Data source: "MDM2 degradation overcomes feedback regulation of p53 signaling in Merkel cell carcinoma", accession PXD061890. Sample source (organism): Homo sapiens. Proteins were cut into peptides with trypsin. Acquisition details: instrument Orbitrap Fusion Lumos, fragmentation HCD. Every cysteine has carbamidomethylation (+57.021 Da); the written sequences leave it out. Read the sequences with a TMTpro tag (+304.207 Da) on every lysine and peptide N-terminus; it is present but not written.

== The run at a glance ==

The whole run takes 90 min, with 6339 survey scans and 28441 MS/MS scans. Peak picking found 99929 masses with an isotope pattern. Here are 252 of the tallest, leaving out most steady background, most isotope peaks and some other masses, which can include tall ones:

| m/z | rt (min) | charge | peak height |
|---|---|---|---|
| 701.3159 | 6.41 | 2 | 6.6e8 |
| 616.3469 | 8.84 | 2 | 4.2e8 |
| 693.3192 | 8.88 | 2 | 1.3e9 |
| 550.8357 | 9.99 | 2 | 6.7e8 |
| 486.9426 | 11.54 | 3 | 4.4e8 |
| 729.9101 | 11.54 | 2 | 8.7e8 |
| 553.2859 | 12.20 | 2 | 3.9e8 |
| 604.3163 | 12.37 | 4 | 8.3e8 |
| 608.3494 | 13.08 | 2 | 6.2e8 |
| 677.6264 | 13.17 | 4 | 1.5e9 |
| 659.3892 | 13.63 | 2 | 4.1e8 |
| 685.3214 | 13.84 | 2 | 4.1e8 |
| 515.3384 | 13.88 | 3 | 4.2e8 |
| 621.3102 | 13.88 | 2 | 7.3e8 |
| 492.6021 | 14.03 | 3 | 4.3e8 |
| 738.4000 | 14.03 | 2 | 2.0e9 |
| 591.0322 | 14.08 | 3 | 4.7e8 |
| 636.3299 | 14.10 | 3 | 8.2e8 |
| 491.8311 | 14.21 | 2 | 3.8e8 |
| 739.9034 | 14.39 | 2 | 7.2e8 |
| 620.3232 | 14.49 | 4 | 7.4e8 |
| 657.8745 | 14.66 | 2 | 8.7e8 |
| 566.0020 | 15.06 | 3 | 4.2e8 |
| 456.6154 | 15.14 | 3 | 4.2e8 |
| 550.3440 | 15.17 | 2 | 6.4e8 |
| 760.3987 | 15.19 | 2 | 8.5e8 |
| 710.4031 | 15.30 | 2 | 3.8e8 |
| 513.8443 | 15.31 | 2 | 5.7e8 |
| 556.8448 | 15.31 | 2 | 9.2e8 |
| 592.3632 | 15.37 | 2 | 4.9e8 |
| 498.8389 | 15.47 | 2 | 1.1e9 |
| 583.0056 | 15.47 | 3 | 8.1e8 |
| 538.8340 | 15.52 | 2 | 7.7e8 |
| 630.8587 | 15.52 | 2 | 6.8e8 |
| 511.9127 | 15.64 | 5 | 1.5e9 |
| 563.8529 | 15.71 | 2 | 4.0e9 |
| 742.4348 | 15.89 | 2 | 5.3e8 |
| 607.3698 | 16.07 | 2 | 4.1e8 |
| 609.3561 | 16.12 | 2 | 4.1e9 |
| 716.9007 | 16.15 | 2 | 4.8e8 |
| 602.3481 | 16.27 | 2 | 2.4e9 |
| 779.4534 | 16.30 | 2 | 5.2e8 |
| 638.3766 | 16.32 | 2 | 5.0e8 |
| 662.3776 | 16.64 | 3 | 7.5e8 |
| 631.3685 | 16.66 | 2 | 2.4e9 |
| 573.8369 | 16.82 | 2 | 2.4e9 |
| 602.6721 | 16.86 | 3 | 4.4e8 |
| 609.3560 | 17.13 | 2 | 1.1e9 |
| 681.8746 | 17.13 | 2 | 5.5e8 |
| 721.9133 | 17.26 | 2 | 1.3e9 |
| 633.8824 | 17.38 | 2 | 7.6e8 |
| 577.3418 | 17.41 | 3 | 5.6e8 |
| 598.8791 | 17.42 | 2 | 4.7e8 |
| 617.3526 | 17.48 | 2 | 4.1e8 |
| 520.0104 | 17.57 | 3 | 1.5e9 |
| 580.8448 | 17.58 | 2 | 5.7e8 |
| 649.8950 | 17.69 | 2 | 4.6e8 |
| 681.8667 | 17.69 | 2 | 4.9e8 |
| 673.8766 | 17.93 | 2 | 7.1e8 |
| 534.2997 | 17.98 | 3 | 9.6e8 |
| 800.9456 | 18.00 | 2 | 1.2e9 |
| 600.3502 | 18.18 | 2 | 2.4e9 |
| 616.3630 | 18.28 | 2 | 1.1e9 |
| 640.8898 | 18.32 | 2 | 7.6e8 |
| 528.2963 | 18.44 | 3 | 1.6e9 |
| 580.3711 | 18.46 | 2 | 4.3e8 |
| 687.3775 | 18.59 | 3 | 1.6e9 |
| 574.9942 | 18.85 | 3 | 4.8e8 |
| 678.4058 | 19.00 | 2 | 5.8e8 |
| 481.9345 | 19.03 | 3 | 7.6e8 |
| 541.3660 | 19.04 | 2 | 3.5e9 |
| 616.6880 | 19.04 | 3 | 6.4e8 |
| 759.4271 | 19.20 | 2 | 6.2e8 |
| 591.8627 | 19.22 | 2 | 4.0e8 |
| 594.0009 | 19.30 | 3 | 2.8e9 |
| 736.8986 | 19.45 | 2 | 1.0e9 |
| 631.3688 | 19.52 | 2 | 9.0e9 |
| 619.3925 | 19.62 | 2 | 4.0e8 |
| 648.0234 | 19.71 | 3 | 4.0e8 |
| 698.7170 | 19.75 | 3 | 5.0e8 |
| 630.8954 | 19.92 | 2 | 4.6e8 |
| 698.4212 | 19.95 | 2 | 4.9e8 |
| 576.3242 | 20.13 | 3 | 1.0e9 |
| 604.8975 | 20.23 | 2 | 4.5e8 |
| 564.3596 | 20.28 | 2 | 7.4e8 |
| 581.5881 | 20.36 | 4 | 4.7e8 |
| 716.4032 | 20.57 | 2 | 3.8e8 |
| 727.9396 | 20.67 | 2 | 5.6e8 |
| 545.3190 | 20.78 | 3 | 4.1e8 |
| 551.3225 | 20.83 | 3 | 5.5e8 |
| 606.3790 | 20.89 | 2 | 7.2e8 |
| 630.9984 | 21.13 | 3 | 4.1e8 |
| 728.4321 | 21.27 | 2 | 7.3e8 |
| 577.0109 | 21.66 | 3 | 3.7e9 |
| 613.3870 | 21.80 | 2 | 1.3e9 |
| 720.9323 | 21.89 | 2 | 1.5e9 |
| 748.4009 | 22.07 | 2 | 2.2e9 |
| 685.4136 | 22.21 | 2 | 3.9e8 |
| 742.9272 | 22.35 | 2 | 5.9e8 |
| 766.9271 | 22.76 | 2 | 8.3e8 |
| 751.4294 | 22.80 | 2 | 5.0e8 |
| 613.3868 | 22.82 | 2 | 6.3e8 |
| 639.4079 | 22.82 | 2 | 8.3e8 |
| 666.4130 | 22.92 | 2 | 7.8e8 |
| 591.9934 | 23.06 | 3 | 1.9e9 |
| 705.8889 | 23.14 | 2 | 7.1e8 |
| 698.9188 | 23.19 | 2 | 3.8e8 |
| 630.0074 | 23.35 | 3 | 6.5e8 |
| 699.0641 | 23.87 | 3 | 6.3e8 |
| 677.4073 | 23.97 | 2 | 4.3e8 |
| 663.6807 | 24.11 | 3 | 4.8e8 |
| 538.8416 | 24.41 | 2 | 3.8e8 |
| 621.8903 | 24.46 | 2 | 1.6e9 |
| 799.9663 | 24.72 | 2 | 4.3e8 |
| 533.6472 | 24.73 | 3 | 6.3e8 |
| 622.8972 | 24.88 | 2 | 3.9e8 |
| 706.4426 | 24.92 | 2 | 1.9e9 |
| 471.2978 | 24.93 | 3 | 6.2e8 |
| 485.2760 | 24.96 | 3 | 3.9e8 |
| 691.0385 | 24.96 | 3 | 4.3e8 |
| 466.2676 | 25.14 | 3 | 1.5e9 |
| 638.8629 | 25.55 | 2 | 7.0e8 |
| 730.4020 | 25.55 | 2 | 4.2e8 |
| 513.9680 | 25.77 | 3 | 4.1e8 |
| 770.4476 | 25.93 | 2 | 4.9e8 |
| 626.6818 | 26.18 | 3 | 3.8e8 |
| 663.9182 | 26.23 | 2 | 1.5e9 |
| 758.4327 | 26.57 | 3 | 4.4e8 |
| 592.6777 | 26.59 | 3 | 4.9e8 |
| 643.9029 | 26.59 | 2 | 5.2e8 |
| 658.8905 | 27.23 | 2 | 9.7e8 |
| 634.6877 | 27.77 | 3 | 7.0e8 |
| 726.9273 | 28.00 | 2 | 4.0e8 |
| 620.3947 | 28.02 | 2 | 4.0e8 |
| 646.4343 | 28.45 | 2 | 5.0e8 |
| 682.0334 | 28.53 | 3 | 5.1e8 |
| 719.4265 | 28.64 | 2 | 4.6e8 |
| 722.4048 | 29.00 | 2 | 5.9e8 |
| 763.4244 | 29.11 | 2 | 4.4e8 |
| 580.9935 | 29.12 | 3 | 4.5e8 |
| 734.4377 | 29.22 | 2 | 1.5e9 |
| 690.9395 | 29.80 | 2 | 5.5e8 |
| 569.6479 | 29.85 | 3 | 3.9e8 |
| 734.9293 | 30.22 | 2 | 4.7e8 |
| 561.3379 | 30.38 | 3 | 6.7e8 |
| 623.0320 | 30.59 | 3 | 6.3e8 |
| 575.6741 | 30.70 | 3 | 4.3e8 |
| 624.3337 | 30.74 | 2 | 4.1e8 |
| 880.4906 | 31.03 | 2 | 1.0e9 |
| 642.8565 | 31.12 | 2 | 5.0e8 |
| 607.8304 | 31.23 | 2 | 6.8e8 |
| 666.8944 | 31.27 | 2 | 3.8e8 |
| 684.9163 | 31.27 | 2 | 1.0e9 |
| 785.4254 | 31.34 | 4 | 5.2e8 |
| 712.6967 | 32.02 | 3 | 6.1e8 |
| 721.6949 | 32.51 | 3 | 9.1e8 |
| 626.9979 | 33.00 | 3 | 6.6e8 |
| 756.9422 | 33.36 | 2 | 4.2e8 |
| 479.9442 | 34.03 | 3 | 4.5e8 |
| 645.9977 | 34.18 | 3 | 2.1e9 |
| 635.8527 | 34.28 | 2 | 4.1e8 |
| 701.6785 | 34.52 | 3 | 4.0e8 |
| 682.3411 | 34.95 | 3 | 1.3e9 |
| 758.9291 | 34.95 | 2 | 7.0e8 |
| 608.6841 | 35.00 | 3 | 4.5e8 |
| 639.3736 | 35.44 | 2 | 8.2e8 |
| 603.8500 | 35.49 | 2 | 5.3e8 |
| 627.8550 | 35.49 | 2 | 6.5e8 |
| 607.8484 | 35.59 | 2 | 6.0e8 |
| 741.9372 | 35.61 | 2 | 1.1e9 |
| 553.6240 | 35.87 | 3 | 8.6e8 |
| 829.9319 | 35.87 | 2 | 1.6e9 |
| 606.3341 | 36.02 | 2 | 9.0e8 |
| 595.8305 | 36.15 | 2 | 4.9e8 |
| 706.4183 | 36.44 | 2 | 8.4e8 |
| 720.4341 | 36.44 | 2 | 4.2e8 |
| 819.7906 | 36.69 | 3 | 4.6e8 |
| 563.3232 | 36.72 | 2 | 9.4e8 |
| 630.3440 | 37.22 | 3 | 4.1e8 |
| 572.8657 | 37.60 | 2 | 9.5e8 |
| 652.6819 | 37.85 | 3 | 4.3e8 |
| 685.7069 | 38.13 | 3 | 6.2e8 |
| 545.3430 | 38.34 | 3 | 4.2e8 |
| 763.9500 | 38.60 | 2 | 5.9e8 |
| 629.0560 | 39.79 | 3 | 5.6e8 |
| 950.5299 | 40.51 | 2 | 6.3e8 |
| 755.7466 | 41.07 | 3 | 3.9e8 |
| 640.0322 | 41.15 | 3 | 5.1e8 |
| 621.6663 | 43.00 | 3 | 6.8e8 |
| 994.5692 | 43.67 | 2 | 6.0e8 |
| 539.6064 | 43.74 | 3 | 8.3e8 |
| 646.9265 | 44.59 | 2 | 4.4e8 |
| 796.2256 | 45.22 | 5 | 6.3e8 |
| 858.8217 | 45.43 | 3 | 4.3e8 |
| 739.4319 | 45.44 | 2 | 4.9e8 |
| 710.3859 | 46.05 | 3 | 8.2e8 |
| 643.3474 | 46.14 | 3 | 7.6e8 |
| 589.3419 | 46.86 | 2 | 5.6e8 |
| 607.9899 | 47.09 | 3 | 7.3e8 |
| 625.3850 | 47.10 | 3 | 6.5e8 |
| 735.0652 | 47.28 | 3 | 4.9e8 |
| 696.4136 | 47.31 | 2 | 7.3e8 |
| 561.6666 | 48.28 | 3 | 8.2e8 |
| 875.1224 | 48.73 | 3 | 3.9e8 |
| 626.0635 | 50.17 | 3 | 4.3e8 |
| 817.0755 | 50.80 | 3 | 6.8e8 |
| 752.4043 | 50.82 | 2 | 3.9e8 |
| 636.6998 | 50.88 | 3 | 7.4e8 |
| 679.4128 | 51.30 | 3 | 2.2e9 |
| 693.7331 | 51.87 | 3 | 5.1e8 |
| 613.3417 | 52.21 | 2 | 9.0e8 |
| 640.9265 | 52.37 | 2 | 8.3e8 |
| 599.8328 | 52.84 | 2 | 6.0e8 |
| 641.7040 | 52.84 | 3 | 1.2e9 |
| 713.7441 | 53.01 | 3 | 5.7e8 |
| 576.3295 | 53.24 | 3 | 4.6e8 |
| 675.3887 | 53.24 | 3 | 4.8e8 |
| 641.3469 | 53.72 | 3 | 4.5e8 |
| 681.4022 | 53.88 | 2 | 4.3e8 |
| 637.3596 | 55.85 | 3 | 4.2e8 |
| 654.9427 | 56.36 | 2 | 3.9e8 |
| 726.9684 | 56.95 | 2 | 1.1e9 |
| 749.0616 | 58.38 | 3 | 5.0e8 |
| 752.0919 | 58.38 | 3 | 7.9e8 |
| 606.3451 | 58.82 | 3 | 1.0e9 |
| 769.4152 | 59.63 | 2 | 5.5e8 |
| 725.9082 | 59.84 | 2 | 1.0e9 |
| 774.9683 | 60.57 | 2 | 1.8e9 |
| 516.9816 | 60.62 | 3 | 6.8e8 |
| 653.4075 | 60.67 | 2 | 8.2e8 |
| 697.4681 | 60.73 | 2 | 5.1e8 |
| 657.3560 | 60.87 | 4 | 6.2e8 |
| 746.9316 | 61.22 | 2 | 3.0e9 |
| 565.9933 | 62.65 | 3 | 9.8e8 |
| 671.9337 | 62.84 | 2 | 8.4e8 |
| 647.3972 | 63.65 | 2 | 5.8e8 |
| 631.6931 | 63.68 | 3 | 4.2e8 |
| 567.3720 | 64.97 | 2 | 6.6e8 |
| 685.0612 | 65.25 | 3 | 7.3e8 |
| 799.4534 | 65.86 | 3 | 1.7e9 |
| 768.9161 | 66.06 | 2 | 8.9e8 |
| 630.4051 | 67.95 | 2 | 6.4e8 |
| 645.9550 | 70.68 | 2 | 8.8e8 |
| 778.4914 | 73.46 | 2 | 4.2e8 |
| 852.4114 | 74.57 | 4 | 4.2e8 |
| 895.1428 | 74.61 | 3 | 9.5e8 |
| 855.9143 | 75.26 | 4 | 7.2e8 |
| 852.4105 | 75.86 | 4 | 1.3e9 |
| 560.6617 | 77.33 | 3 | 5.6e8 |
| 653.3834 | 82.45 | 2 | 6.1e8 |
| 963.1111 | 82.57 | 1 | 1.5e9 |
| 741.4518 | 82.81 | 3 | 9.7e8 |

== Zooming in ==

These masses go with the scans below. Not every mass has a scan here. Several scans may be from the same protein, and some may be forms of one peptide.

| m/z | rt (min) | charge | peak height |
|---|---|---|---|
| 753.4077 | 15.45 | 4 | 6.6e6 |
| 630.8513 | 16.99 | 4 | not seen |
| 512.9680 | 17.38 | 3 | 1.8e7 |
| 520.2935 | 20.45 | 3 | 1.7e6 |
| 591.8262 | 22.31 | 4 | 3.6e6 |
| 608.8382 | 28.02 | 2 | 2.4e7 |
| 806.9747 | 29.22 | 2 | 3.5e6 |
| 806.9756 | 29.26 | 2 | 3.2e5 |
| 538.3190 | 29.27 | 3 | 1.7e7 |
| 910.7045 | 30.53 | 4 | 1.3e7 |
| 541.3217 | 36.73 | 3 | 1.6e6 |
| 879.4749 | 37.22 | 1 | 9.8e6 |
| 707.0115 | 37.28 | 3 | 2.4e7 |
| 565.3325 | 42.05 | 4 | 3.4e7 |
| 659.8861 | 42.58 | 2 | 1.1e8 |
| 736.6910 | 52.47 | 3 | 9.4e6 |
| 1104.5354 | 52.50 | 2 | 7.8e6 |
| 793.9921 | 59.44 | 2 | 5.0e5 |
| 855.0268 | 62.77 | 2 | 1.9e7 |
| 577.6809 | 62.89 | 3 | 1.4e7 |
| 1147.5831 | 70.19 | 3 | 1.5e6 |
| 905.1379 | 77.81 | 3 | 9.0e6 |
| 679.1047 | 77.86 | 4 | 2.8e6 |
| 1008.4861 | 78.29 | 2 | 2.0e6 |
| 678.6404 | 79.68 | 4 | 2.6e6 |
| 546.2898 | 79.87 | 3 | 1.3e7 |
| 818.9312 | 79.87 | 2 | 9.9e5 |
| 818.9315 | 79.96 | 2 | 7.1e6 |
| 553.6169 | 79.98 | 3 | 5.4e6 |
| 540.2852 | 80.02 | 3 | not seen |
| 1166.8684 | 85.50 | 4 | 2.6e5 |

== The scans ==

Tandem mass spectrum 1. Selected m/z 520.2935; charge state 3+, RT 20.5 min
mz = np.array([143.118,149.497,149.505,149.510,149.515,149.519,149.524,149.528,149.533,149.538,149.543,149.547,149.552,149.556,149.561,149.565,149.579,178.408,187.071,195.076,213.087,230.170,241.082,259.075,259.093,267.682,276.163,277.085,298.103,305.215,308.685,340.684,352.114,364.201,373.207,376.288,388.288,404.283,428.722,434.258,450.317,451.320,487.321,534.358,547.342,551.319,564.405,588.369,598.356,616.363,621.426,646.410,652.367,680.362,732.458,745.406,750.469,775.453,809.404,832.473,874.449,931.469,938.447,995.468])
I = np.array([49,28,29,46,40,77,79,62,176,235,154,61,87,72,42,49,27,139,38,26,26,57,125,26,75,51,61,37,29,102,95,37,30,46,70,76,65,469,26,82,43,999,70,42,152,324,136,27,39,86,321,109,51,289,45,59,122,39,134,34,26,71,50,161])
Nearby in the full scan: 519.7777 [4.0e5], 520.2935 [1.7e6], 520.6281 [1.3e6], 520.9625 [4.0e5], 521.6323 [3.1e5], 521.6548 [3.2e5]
Proposed sequence: VM[+15.9949]EEEGLK (very high, 99%)
Ions assigned:
- 187.071: internal EG
- 241.082: internal EE-18
- 259.075: internal M[+15.9949]E-18
- 259.093: internal EE
- 277.085: internal M[+15.9949]E
- 305.215: intact tag
- 376.288: a1
- 404.283: b1
- 451.320: y1
- 487.321: b2-64
- 551.319: b2
- 564.405: y2
- 616.363: b3-64
- 621.426: y3
- 652.367: a3
- 680.362: b3
- 732.458: y4-18
- 745.406: b4-64
- 750.469: y4
- 809.404: b4
- 874.449: b5-64
- 931.469: b6-64
- 938.447: b5
- 995.468: b6

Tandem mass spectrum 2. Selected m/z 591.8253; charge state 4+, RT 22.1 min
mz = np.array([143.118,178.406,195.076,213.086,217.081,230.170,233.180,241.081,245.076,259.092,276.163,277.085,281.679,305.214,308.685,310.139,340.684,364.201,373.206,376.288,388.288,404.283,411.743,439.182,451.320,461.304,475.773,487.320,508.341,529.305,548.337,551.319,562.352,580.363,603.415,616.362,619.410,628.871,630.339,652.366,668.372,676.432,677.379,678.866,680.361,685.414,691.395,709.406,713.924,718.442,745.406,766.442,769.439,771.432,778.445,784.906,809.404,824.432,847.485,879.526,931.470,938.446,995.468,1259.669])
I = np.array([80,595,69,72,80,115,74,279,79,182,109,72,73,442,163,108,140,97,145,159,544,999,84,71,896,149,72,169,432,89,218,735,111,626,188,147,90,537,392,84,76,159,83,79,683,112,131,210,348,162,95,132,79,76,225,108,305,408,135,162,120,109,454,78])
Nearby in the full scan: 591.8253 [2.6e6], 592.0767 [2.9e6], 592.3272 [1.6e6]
Relative to scan 1, the neutral mass is about 805.41 Da heavier. The peaks in common include scan 1's b1, b2, b3, b4, b5, b6 and y1.
Proposed sequence: VM[+15.9949]EEEGLKDEEK (very high, 99%)
Ions assigned:
- 217.081: internal DE-28
- 241.081: internal EE-18
- 245.076: internal DE
- 259.092: internal EE
- 277.085: internal M[+15.9949]E
- 281.679: y2-18(2+)
- 305.214: intact tag
- 376.288: a1
- 404.283: b1
- 451.320: y1
- 487.320: b2-64
- 548.337: internal KD
- 551.319: b2
- 562.352: y2-18
- 580.363: y2
- 603.415: internal GLK
- 616.362: b3-64
- 628.871: y5(2+)
- 652.366: a3
- 677.379: internal KDE
- 680.361: b3
- 685.414: y6(2+)
- 691.395: y3-18
- 709.406: y3
- 713.924: y7(2+)
- 718.442: internal GLKD
- 745.406: b4-64
- 769.439: y8-18(2+)
- 778.445: y8(2+)
- 809.404: b4
- 824.432: y4
- 931.470: b6-64
- 938.446: b5
- 995.468: b6

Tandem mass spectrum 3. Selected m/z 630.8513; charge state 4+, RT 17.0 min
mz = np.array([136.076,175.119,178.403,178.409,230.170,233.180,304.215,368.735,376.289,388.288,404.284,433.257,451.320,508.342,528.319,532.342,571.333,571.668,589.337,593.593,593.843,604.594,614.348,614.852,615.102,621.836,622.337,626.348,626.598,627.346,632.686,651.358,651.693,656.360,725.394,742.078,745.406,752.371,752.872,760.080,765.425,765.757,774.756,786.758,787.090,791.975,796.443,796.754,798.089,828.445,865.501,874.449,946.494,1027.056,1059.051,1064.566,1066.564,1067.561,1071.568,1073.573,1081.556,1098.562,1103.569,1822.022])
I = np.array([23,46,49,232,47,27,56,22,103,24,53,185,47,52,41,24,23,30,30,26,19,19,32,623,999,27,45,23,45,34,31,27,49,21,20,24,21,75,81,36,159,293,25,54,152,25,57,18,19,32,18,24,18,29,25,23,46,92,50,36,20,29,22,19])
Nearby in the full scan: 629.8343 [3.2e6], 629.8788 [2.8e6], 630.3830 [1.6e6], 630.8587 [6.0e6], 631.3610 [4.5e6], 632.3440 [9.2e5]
Relative to scan 2, this peptide measures about 156.10 Da heavier. Shared peaks include that scan's b1. Moved by the same mass, divided by the ion's charge: that scan's y3 to 865.501 (y4 here), y7(2+) to 791.975 (y8(2+) here).
Proposed sequence: VM[+15.9949]EEEGLKDEEKR (very high, 99%)
Ions assigned:
- 175.119: y1
- 304.215: y2(2+)
- 368.735: y3(2+)
- 376.289: a1
- 404.284: b1
- 433.257: y4(2+)
- 528.319: y8(3+)
- 571.333: y9(3+)
- 571.668: y9(3+)+i
- 614.348: y10(3+)
- 614.852: prec-64(4+)
- 615.102: prec-64(4+)+i
- 626.348: prec-18(4+)
- 626.598: prec-17(4+)
- 745.406: b4-64
- 791.975: y8(2+)
- 828.445: b9(2+)
- 865.501: y4
- 874.449: b5-64
- 1027.056: y12-64(2+)
- 1059.051: y12(2+)

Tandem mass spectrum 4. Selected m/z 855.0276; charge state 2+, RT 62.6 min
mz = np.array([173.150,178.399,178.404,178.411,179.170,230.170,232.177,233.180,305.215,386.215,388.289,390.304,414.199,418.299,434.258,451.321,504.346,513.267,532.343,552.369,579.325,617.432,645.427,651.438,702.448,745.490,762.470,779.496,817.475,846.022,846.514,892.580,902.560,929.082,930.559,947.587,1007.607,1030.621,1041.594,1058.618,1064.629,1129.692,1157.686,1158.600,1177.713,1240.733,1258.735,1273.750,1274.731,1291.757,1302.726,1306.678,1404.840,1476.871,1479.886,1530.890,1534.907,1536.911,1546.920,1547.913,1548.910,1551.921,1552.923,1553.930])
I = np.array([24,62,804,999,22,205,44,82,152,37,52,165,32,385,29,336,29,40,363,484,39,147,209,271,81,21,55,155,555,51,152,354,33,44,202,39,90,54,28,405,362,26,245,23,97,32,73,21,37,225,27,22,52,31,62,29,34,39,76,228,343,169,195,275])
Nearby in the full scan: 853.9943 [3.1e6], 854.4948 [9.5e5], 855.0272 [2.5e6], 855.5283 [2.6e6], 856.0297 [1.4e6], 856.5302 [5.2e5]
Proposed sequence: LNIGDLQVTK (very high, 99%)
Ions assigned:
- 305.215: intact tag
- 390.304: a1
- 414.199: internal GDLQ
- 418.299: b1
- 451.321: y1
- 504.346: a2
- 532.343: b2
- 552.369: y2
- 617.432: a3
- 645.427: b3
- 651.438: y3
- 702.448: b4
- 762.470: y4-17
- 779.496: y4
- 817.475: b5
- 846.022: prec-18(2+)
- 846.514: prec-17(2+)
- 892.580: y5
- 902.560: a6
- 930.559: b6
- 1007.607: y6
- 1030.621: a7
- 1041.594: b7-17
- 1058.618: b7
- 1064.629: y7
- 1129.692: a8
- 1157.686: b8
- 1177.713: y8
- 1240.733: b9-18
- 1258.735: b9
- 1273.750: y9-18
- 1274.731: y9-17
- 1291.757: y9

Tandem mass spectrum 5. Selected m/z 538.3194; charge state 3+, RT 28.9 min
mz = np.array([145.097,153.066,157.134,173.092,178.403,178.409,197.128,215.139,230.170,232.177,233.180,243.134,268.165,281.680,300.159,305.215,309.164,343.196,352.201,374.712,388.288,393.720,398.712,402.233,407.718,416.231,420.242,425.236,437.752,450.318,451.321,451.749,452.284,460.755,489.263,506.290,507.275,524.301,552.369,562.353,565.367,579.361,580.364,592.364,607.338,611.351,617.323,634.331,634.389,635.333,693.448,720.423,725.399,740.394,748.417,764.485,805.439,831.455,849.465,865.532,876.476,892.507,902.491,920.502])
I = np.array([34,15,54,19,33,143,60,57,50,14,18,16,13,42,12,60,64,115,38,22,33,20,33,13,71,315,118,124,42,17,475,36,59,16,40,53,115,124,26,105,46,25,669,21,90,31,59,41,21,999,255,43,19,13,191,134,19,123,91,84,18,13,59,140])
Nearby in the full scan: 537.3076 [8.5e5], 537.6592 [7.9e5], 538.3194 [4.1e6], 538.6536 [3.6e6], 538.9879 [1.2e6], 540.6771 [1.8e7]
Proposed sequence: DSQITAIEK (very high, 99%)
Ions assigned:
- 145.097: internal TA-28
- 173.092: internal TA
- 197.128: internal IT-18
- 215.139: internal IT
- 243.134: internal IE
- 281.680: y2-18(2+)
- 305.215: intact tag
- 343.196: internal QIT
- 420.242: b1
- 451.321: y1
- 489.263: b2-18
- 507.275: b2
- 562.353: y2-18
- 580.364: y2
- 607.338: a3
- 617.323: b3-18
- 635.333: b3
- 693.448: y3
- 720.423: a4
- 748.417: b4
- 764.485: y4
- 831.455: b5-18
- 849.465: b5
- 865.532: y5
- 892.507: a6
- 902.491: b6-18
- 920.502: b6

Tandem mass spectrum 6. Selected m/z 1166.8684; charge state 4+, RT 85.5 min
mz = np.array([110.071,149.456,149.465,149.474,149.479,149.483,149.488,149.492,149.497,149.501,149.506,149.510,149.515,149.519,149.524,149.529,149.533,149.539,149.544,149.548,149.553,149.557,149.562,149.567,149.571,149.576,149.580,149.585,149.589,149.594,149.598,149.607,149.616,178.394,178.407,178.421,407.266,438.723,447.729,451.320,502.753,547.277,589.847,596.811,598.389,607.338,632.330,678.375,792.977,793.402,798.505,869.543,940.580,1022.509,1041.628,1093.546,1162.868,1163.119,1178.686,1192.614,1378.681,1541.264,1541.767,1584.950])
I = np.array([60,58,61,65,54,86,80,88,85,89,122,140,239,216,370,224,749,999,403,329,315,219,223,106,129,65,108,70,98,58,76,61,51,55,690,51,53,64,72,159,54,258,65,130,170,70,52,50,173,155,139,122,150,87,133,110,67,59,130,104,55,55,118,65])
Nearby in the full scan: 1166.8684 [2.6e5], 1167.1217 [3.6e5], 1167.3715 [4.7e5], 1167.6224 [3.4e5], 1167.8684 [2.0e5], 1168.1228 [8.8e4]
Proposed sequence: SGSAADTQAVADAVTYQLGFHSIELNEPPLVHTAASLFK (high, 90%)
Ions assigned:
- 110.071: imm(H)
- 407.266: internal PPLV
- 451.320: y1
- 589.847: y8(2+)
- 598.389: y2
- 607.338: b4
- 678.375: b5
- 792.977: y12(2+)
- 793.402: b6
- 798.505: y4
- 869.543: y5
- 940.580: y6
- 1022.509: b8
- 1041.628: y7
- 1093.546: b9
- 1178.686: y8
- 1192.614: b10
- 1378.681: b12
- 1584.950: y12

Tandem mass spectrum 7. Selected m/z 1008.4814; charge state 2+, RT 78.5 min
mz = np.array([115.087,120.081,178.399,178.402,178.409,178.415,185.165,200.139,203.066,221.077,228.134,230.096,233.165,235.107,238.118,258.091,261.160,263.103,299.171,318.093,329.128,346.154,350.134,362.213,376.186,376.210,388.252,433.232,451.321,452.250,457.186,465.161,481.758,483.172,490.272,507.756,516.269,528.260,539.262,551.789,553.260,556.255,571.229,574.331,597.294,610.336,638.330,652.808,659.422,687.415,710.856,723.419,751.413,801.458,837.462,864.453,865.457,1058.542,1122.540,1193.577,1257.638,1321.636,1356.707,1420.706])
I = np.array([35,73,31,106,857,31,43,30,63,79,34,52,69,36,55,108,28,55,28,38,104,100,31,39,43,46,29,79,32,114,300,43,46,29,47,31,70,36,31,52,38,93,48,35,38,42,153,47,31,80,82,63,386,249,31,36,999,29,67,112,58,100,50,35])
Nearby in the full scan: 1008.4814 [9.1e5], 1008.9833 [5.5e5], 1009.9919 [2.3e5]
Proposed sequence: M[+15.9949]WINPCAQVIFDSD (very high, 99%)
Ions assigned:
- 120.081: imm(F)
- 203.066: y2-18
- 221.077: y2
- 299.171: internal AQV
- 318.093: y3-18
- 329.128: internal PCA
- 350.134: internal FDS
- 376.186: internal IFD
- 452.250: b1
- 457.186: internal PCAQ
- 465.161: y4-18
- 483.172: y4
- 556.255: internal PCAQV
- 574.331: b2-64
- 610.336: a2
- 638.330: b2
- 687.415: b3-64
- 723.419: a3
- 751.413: b3
- 801.458: b4-64
- 837.462: a4
- 865.457: b4
- 1058.542: b6-64
- 1122.540: b6
- 1193.577: b7
- 1257.638: b8-64
- 1321.636: b8
- 1356.707: b9-64
- 1420.706: b9

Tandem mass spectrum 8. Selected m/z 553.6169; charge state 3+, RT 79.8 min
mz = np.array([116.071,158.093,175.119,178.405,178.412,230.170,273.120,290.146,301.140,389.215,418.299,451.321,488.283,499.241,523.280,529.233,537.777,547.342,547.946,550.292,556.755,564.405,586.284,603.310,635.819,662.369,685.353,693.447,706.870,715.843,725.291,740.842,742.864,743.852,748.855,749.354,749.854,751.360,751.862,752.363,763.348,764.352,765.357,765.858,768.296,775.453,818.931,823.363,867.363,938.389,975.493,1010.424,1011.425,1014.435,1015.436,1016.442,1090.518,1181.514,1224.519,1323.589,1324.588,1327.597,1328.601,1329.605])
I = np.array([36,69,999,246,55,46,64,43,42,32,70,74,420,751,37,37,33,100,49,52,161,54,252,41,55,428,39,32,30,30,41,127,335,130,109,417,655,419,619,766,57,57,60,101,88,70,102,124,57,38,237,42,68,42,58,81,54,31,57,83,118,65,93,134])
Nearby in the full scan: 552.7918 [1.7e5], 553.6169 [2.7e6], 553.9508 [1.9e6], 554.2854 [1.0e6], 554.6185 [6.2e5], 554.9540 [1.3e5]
Proposed sequence: no peptide assigned

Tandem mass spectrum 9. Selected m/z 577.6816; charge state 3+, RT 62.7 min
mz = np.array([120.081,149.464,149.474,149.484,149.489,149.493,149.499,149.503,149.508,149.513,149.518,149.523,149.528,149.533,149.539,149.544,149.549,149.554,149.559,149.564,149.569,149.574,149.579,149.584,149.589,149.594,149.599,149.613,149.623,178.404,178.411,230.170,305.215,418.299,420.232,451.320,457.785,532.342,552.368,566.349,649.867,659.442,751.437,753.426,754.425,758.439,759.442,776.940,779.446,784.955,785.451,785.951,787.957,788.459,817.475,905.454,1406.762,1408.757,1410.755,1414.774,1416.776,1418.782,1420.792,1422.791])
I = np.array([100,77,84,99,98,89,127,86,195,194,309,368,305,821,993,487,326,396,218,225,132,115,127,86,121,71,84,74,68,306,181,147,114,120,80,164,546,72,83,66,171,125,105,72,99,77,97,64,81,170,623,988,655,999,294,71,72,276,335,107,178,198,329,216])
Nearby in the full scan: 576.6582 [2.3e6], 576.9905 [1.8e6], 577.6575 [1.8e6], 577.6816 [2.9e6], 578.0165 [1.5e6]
Proposed sequence: unidentified

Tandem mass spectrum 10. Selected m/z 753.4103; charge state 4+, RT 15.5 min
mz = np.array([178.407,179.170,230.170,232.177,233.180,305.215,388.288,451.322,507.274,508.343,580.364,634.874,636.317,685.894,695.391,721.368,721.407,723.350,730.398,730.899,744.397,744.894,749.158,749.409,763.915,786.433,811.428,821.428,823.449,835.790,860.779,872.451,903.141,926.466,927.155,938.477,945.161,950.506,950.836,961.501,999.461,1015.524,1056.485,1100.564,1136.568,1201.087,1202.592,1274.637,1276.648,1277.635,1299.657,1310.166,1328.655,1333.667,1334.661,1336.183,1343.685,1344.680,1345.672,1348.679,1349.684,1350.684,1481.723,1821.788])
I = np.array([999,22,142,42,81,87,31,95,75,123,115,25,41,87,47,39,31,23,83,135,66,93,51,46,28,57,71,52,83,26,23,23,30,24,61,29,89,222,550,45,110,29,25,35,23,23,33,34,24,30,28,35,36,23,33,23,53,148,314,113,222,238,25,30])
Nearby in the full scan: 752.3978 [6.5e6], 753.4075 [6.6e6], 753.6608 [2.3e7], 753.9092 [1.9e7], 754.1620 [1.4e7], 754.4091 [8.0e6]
Proposed sequence: no peptide assigned

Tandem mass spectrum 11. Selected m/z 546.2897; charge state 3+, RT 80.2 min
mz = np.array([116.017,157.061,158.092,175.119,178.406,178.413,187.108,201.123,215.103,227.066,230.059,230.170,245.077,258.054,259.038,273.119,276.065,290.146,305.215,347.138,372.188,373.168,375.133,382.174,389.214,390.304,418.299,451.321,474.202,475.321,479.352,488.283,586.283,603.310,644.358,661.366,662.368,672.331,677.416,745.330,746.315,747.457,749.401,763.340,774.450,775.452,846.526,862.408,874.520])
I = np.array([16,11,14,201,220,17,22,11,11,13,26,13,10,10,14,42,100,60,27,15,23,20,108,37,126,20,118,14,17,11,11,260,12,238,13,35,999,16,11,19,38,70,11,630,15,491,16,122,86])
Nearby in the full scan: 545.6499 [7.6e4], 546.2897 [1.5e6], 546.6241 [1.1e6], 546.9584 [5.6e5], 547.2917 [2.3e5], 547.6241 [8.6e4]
Proposed sequence: LEDLVCDVVDR (very high, 99%)
Ions assigned:
- 158.092: y1-17
- 175.119: y1
- 187.108: internal DV-28
- 215.103: internal DV
- 227.066: internal ED-18
- 245.077: internal ED
- 273.119: y2-17
- 276.065: internal CD
- 290.146: y2
- 305.215: intact tag
- 372.188: y3-17
- 373.168: y6-18(2+)
- 375.133: internal VCD
- 382.174: y6(2+)
- 389.214: y3
- 390.304: a1
- 418.299: b1
- 474.202: internal VCDV
- 488.283: y4
- 586.283: y5-17
- 603.310: y5
- 644.358: b3-18
- 662.368: b3
- 745.330: y6-18
- 746.315: y6-17
- 747.457: a4
- 763.340: y6
- 775.452: b4
- 846.526: a5
- 862.408: y7
- 874.520: b5

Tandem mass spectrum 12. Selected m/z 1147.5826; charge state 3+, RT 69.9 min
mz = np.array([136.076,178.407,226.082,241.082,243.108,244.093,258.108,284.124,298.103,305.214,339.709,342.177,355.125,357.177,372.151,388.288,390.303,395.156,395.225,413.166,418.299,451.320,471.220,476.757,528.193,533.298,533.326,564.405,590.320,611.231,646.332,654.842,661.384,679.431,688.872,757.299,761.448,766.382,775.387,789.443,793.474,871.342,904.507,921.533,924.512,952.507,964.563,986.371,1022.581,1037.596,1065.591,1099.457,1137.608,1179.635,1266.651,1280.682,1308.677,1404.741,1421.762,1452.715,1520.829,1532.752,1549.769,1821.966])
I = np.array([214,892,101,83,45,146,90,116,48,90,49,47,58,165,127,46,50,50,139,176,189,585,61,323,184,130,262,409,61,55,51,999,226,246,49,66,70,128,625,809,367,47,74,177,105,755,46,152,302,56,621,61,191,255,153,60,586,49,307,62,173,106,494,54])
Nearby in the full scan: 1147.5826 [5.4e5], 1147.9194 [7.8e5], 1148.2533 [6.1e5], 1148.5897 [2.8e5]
Proposed sequence: IDQQYLNEIVGGQEPGEEDTQNDLK (very high, 99%)
Ions assigned:
- 136.076: imm(Y)
- 243.108: internal QN
- 244.093: internal DQ
- 258.108: internal QE
- 284.124: internal EPG
- 305.214: intact tag
- 342.177: internal VGGQ
- 357.177: internal LNE
- 372.151: internal DQQ
- 390.303: a1
- 413.166: internal EPGE
- 418.299: b1
- 451.320: y1
- 471.220: internal QNDL
- 528.193: internal PGEED
- 533.326: b2
- 564.405: y2
- 661.384: b3
- 679.431: y3
- 761.448: a4
- 766.382: y11-18(2+)
- 775.387: y11(2+)
- 789.443: b4
- 793.474: y4
- 904.507: y5-17
- 921.533: y5
- 924.512: a5
- 952.507: b5
- 1022.581: y6
- 1037.596: a6
- 1065.591: b6
- 1137.608: y7
- 1179.635: b7
- 1266.651: y8
- 1280.682: a8
- 1308.677: b8
- 1404.741: b9-17
- 1421.762: b9
- 1452.715: y10
- 1520.829: b10
- 1532.752: y11-17
- 1549.769: y11

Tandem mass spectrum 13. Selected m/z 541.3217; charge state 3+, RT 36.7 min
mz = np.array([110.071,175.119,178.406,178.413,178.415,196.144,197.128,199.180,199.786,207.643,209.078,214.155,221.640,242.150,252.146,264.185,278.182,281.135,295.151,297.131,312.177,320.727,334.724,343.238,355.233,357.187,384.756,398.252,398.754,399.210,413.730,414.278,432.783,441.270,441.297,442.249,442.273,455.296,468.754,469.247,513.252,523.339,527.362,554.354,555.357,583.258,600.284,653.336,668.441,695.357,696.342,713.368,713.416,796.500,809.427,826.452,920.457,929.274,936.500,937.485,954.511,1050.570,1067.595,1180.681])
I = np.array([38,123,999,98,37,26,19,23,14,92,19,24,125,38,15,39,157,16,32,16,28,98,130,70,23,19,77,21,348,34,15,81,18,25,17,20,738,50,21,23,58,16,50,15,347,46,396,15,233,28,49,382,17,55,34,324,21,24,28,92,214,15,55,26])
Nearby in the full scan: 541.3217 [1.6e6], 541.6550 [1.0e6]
Proposed sequence: HLLQLLSNSHR (very high, 99%)
Ions assigned:
- 110.071: imm(H)
- 175.119: y1
- 214.155: internal LQ-28
- 221.640: b1(2+)
- 242.150: internal LQ
- 278.182: b2(2+)
- 295.151: y2-17
- 312.177: y2
- 334.724: b3(2+)
- 355.233: internal LLQ
- 357.187: y6(2+)
- 398.754: b4(2+)
- 399.210: y3
- 413.730: y7(2+)
- 414.278: a1
- 442.273: b1
- 455.296: b5(2+)
- 468.754: y8-18(2+)
- 469.247: y8-17(2+)
- 513.252: y4
- 527.362: a2
- 555.357: b2
- 583.258: y5-17
- 600.284: y5
- 668.441: b3
- 695.357: y6-18
- 696.342: y6-17
- 713.368: y6
- 796.500: b4
- 809.427: y7-17
- 826.452: y7
- 936.500: y8-18
- 937.485: y8-17
- 954.511: y8
- 1050.570: y9-17
- 1067.595: y9
- 1180.681: y10

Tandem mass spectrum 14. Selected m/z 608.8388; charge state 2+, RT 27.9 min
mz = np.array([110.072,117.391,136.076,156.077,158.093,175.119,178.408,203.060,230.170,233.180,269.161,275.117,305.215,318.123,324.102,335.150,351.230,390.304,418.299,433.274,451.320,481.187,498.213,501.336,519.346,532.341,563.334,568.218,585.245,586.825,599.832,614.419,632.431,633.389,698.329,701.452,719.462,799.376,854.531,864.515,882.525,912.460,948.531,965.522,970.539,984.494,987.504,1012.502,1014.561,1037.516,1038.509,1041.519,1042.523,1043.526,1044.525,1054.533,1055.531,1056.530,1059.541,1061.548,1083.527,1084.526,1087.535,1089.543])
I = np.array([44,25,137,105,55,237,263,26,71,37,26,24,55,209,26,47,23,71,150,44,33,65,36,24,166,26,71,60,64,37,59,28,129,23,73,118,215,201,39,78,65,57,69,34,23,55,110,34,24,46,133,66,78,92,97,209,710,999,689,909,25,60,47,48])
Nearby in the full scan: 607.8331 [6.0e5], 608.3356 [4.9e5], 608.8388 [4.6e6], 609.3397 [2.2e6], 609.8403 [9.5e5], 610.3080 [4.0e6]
Proposed sequence: LTISYCR (very high, 99%)
Ions assigned:
- 136.076: imm(Y)
- 158.093: y1-17
- 175.119: y1
- 305.215: intact tag
- 318.123: y2-17
- 335.150: y2
- 390.304: a1
- 418.299: b1
- 481.187: y3-17
- 498.213: y3
- 501.336: b2-18
- 519.346: b2
- 568.218: y4-17
- 585.245: y4
- 599.832: prec-18(2+)
- 614.419: b3-18
- 632.431: b3
- 698.329: y5
- 701.452: b4-18
- 719.462: b4
- 799.376: y6
- 854.531: a5
- 864.515: b5-18
- 882.525: b5

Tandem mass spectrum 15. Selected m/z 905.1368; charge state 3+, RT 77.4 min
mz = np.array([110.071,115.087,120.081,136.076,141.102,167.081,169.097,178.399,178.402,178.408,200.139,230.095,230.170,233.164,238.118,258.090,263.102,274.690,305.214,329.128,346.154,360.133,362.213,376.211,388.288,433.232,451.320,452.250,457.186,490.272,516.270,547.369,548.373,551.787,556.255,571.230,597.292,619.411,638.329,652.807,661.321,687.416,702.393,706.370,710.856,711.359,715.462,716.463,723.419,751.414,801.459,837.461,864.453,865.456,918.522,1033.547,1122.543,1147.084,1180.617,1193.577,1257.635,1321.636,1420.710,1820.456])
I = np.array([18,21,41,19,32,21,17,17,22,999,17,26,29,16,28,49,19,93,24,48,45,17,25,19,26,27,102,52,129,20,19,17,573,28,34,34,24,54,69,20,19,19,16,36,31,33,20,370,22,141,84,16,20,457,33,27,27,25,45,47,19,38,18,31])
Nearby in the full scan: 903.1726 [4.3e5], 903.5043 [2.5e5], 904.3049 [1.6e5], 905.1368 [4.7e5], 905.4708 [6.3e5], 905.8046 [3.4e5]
Relative to scan 7, the neutral mass is about 697.44 Da heavier. Shared peaks include scan 7's b1, b2, b3, b4, b6, b7, b8 and b9. Shifted by that mass: scan 7's y2 to 918.522 (y6 here), y4 to 1180.617 (y8 here).
Proposed sequence: M[+15.9949]WINPCAQVIFDSDPAPK (very high, 99%)
Ions assigned:
- 120.081: imm(F)
- 141.102: internal PA-28
- 169.097: internal PA
- 230.095: internal PC-28
- 258.090: internal PC
- 263.102: internal FD
- 274.690: y2(2+)
- 305.214: intact tag
- 329.128: internal PCA
- 360.133: internal CAQ
- 451.320: y1
- 452.250: b1
- 457.186: internal PCAQ
- 548.373: y2
- 556.255: internal PCAQV
- 619.411: y3
- 638.329: b2
- 687.416: b3-64
- 716.463: y4
- 723.419: a3
- 751.414: b3
- 801.459: b4-64
- 837.461: a4
- 865.456: b4
- 918.522: y6
- 1033.547: y7
- 1122.543: b6
- 1180.617: y8
- 1193.577: b7
- 1257.635: b8-64
- 1321.636: b8
- 1420.710: b9

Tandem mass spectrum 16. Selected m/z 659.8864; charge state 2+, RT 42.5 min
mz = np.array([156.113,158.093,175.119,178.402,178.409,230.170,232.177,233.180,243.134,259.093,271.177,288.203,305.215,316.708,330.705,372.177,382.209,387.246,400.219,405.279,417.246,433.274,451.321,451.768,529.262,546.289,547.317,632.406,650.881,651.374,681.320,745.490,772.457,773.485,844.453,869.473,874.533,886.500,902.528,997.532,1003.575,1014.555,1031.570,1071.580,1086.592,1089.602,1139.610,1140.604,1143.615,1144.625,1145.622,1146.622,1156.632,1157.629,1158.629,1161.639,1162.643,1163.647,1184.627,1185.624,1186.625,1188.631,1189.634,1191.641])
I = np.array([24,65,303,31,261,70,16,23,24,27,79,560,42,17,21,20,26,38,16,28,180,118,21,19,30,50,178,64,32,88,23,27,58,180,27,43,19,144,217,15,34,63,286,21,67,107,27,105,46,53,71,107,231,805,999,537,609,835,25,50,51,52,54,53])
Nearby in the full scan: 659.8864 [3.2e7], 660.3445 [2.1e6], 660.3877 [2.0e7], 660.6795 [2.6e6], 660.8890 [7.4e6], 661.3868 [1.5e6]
Proposed sequence: QNLIEELR (very high, 99%)
Ions assigned:
- 158.093: y1-17
- 175.119: y1
- 271.177: y2-17
- 288.203: y2
- 305.215: intact tag
- 372.177: internal IEE
- 400.219: y3-17
- 405.279: a1
- 417.246: y3
- 433.274: b1
- 529.262: y4-17
- 546.289: y4
- 547.317: b2
- 632.406: a3
- 650.881: prec-18(2+)
- 651.374: prec-17(2+)
- 745.490: a4
- 772.457: y6
- 773.485: b4
- 869.473: y7-17
- 874.533: a5
- 886.500: y7
- 902.528: b5
- 1003.575: a6
- 1031.570: b6

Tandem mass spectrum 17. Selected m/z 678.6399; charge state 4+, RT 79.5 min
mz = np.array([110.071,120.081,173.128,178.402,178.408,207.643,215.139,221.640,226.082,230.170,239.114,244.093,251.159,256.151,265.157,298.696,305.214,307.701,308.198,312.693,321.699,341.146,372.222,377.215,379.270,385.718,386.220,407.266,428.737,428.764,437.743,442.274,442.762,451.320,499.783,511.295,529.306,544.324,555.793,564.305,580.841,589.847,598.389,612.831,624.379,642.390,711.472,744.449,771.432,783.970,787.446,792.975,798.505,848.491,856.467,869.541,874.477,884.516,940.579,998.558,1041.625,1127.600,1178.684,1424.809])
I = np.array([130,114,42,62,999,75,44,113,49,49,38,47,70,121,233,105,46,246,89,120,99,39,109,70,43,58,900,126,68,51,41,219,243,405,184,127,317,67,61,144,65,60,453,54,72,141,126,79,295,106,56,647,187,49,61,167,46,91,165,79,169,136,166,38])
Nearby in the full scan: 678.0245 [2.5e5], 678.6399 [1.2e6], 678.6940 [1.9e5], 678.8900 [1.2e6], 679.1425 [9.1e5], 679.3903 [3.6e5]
Compared with scan 6, the neutral mass is about 1952.91 Da lighter. The peaks in common include scan 6's y2, y4, y5, y6, y7, y8, y8(2+) and y12(2+).
Proposed sequence: HSIELNEPPLVHTAASLFK (very high, 99%)
Ions assigned:
- 110.071: imm(H)
- 120.081: imm(F)
- 221.640: b1(2+)
- 226.082: internal NE-18
- 239.114: internal HT
- 244.093: internal NE
- 256.151: b2-18(2+)
- 265.157: b2(2+)
- 305.214: intact tag
- 308.198: internal PPL
- 312.693: b3-18(2+)
- 321.699: b3(2+)
- 341.146: internal NEP
- 377.215: b4-18(2+)
- 386.220: b4(2+)
- 407.266: internal PPLV
- 442.274: b1
- 442.762: b5(2+)
- 451.320: y1
- 499.783: b6(2+)
- 511.295: b2-18
- 529.306: b2
- 544.324: internal PPLVH
- 555.793: b7-17(2+)
- 564.305: b7(2+)
- 580.841: y8-18(2+)
- 589.847: y8(2+)
- 598.389: y2
- 612.831: b8(2+)
- 624.379: b3-18
- 642.390: b3
- 711.472: y3
- 744.449: y11(2+)
- 771.432: b4
- 783.970: y12-18(2+)
- 792.975: y12(2+)
- 798.505: y4
- 848.491: y13-18(2+)
- 869.541: y5
- 884.516: b5
- 940.579: y6
- 998.558: b6
- 1041.625: y7
- 1127.600: b7
- 1178.684: y8

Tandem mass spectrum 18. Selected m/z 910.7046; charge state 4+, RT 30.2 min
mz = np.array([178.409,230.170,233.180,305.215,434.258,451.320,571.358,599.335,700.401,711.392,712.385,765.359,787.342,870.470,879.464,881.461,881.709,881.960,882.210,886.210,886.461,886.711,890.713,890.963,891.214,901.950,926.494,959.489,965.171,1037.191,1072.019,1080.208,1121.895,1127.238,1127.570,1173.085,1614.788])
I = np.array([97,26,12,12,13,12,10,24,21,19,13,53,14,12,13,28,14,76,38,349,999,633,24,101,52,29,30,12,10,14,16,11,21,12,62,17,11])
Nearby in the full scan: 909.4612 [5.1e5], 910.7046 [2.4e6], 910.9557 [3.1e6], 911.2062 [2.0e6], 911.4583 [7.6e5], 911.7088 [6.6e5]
Proposed sequence: unidentified

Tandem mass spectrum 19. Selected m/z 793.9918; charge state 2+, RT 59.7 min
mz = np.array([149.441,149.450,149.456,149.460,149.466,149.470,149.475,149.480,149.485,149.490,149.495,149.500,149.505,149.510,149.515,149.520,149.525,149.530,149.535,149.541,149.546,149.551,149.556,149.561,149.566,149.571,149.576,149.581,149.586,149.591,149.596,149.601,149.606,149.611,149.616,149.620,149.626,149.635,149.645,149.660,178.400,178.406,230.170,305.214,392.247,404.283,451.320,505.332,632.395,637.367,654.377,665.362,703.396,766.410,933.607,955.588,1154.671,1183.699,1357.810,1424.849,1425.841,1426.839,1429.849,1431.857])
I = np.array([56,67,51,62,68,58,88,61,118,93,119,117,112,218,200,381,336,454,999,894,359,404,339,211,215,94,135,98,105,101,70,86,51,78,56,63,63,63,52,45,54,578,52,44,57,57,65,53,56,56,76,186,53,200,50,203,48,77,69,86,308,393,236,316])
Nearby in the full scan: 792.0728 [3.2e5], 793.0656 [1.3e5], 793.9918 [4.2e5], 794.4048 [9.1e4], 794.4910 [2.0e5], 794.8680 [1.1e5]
Proposed sequence: unassigned

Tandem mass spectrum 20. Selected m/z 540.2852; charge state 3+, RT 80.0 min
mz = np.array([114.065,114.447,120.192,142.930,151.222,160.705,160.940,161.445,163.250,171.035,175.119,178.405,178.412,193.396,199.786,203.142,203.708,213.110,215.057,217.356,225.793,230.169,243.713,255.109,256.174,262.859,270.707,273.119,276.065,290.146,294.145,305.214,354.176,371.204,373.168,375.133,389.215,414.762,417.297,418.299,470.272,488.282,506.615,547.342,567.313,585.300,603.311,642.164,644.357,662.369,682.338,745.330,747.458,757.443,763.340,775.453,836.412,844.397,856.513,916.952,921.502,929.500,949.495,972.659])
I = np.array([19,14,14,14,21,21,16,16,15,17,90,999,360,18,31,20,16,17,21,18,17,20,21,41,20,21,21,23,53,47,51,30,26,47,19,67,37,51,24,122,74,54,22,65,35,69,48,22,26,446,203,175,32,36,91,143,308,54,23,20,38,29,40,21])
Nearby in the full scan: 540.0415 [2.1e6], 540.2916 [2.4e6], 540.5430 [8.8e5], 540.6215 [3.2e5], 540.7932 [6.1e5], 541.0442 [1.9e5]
Proposed sequence: none found

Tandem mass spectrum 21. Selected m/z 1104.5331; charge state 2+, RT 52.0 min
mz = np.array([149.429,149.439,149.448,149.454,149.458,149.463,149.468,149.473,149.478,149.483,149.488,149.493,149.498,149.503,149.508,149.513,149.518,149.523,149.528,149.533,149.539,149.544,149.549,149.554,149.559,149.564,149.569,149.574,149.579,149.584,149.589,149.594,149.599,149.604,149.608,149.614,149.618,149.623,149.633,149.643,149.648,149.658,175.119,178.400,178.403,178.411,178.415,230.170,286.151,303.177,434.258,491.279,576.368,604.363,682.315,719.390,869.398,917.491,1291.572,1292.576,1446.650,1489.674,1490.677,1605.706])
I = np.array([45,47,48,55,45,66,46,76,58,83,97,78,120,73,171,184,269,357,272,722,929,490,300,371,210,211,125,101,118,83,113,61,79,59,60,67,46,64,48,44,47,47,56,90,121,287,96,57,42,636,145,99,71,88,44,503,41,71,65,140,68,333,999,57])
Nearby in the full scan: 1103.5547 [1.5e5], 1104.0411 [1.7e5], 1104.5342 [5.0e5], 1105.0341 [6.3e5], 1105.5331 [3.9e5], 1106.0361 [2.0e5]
Proposed sequence: EGIDPTPYYWYTDQR (very high, 99%)
Ions assigned:
- 175.119: y1
- 286.151: y2-17
- 303.177: y2
- 434.258: b1
- 491.279: b2
- 576.368: a3
- 604.363: b3
- 682.315: y5
- 719.390: b4
- 917.491: b6
- 1291.572: y9
- 1489.674: y11

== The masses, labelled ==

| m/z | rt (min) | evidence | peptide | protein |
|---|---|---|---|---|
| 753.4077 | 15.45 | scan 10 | unknown | - |
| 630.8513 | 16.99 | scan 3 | VM[+15.9949]EEEGLKDEEKR | STK38 |
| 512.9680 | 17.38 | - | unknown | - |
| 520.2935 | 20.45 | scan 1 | VM[+15.9949]EEEGLK | STK38 |
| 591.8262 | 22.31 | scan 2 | VM[+15.9949]EEEGLKDEEK | STK38 |
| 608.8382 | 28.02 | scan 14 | LTISYCR | MRPL58 |
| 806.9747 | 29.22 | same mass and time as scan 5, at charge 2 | DSQITAIEK | PAF1 |
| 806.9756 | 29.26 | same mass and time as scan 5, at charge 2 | DSQITAIEK | PAF1 |
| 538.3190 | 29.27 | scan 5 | DSQITAIEK | PAF1 |
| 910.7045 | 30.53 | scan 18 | unknown | - |
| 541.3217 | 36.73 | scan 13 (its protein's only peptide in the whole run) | HLLQLLSNSHR | FRMD6 (rests on one peptide) |
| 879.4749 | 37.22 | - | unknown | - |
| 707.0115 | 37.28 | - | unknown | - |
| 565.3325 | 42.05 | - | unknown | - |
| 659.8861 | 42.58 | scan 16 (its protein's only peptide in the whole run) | QNLIEELR | MRTO4 (rests on one peptide) |
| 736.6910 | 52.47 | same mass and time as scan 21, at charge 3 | EGIDPTPYYWYTDQR | NARS1 |
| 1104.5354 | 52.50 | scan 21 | EGIDPTPYYWYTDQR | NARS1 |
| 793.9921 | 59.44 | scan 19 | unknown | - |
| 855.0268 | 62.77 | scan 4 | LNIGDLQVTK | PSMD13 |
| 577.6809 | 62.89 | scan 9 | unknown | - |
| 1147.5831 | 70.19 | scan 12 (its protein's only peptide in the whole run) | IDQQYLNEIVGGQEPGEEDTQNDLK | PRPF18 (rests on one peptide) |
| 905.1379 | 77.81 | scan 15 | M[+15.9949]WINPCAQVIFDSDPAPK | PAF1 |
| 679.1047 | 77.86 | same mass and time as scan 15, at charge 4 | M[+15.9949]WINPCAQVIFDSDPAPK | PAF1 |
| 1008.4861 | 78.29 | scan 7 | M[+15.9949]WINPCAQVIFDSD | PAF1 |
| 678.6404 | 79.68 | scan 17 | HSIELNEPPLVHTAASLFK | PSMB6 |
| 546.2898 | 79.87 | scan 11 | LEDLVCDVVDR | NARS1 |
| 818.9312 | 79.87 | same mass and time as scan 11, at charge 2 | LEDLVCDVVDR | NARS1 |
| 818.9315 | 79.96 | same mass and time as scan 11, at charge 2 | LEDLVCDVVDR | NARS1 |
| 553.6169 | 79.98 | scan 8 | unknown | - |
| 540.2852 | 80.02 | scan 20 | unknown | - |
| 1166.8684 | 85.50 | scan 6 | SGSAADTQAVADAVTYQLGFHSIELNEPPLVHTAASLFK | PSMB6 |

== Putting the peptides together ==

- Scans 1, 2 and 3: 3 peptides of Serine/threonine-protein kinase 38 (STK38, Q15208). These scans cover residues 51-63 of its 465 residues.
- Scans 5, 7 and 15: 3 peptides of RNA polymerase II-associated factor 1 homolog (PAF1, Q8N7H5). These scans cover residues 173-181 and 213-230 of its 531 residues.
- Scans 6 and 17: 2 peptides of Proteasome subunit beta type-6 (PSMB6, P28072). These scans cover residues 80-118 of its 239 residues.
- Scans 11 and 21: 2 peptides of Asparagine--tRNA ligase, cytoplasmic (NARS1, O43776). These scans cover residues 354-364 and 492-506 of its 548 residues.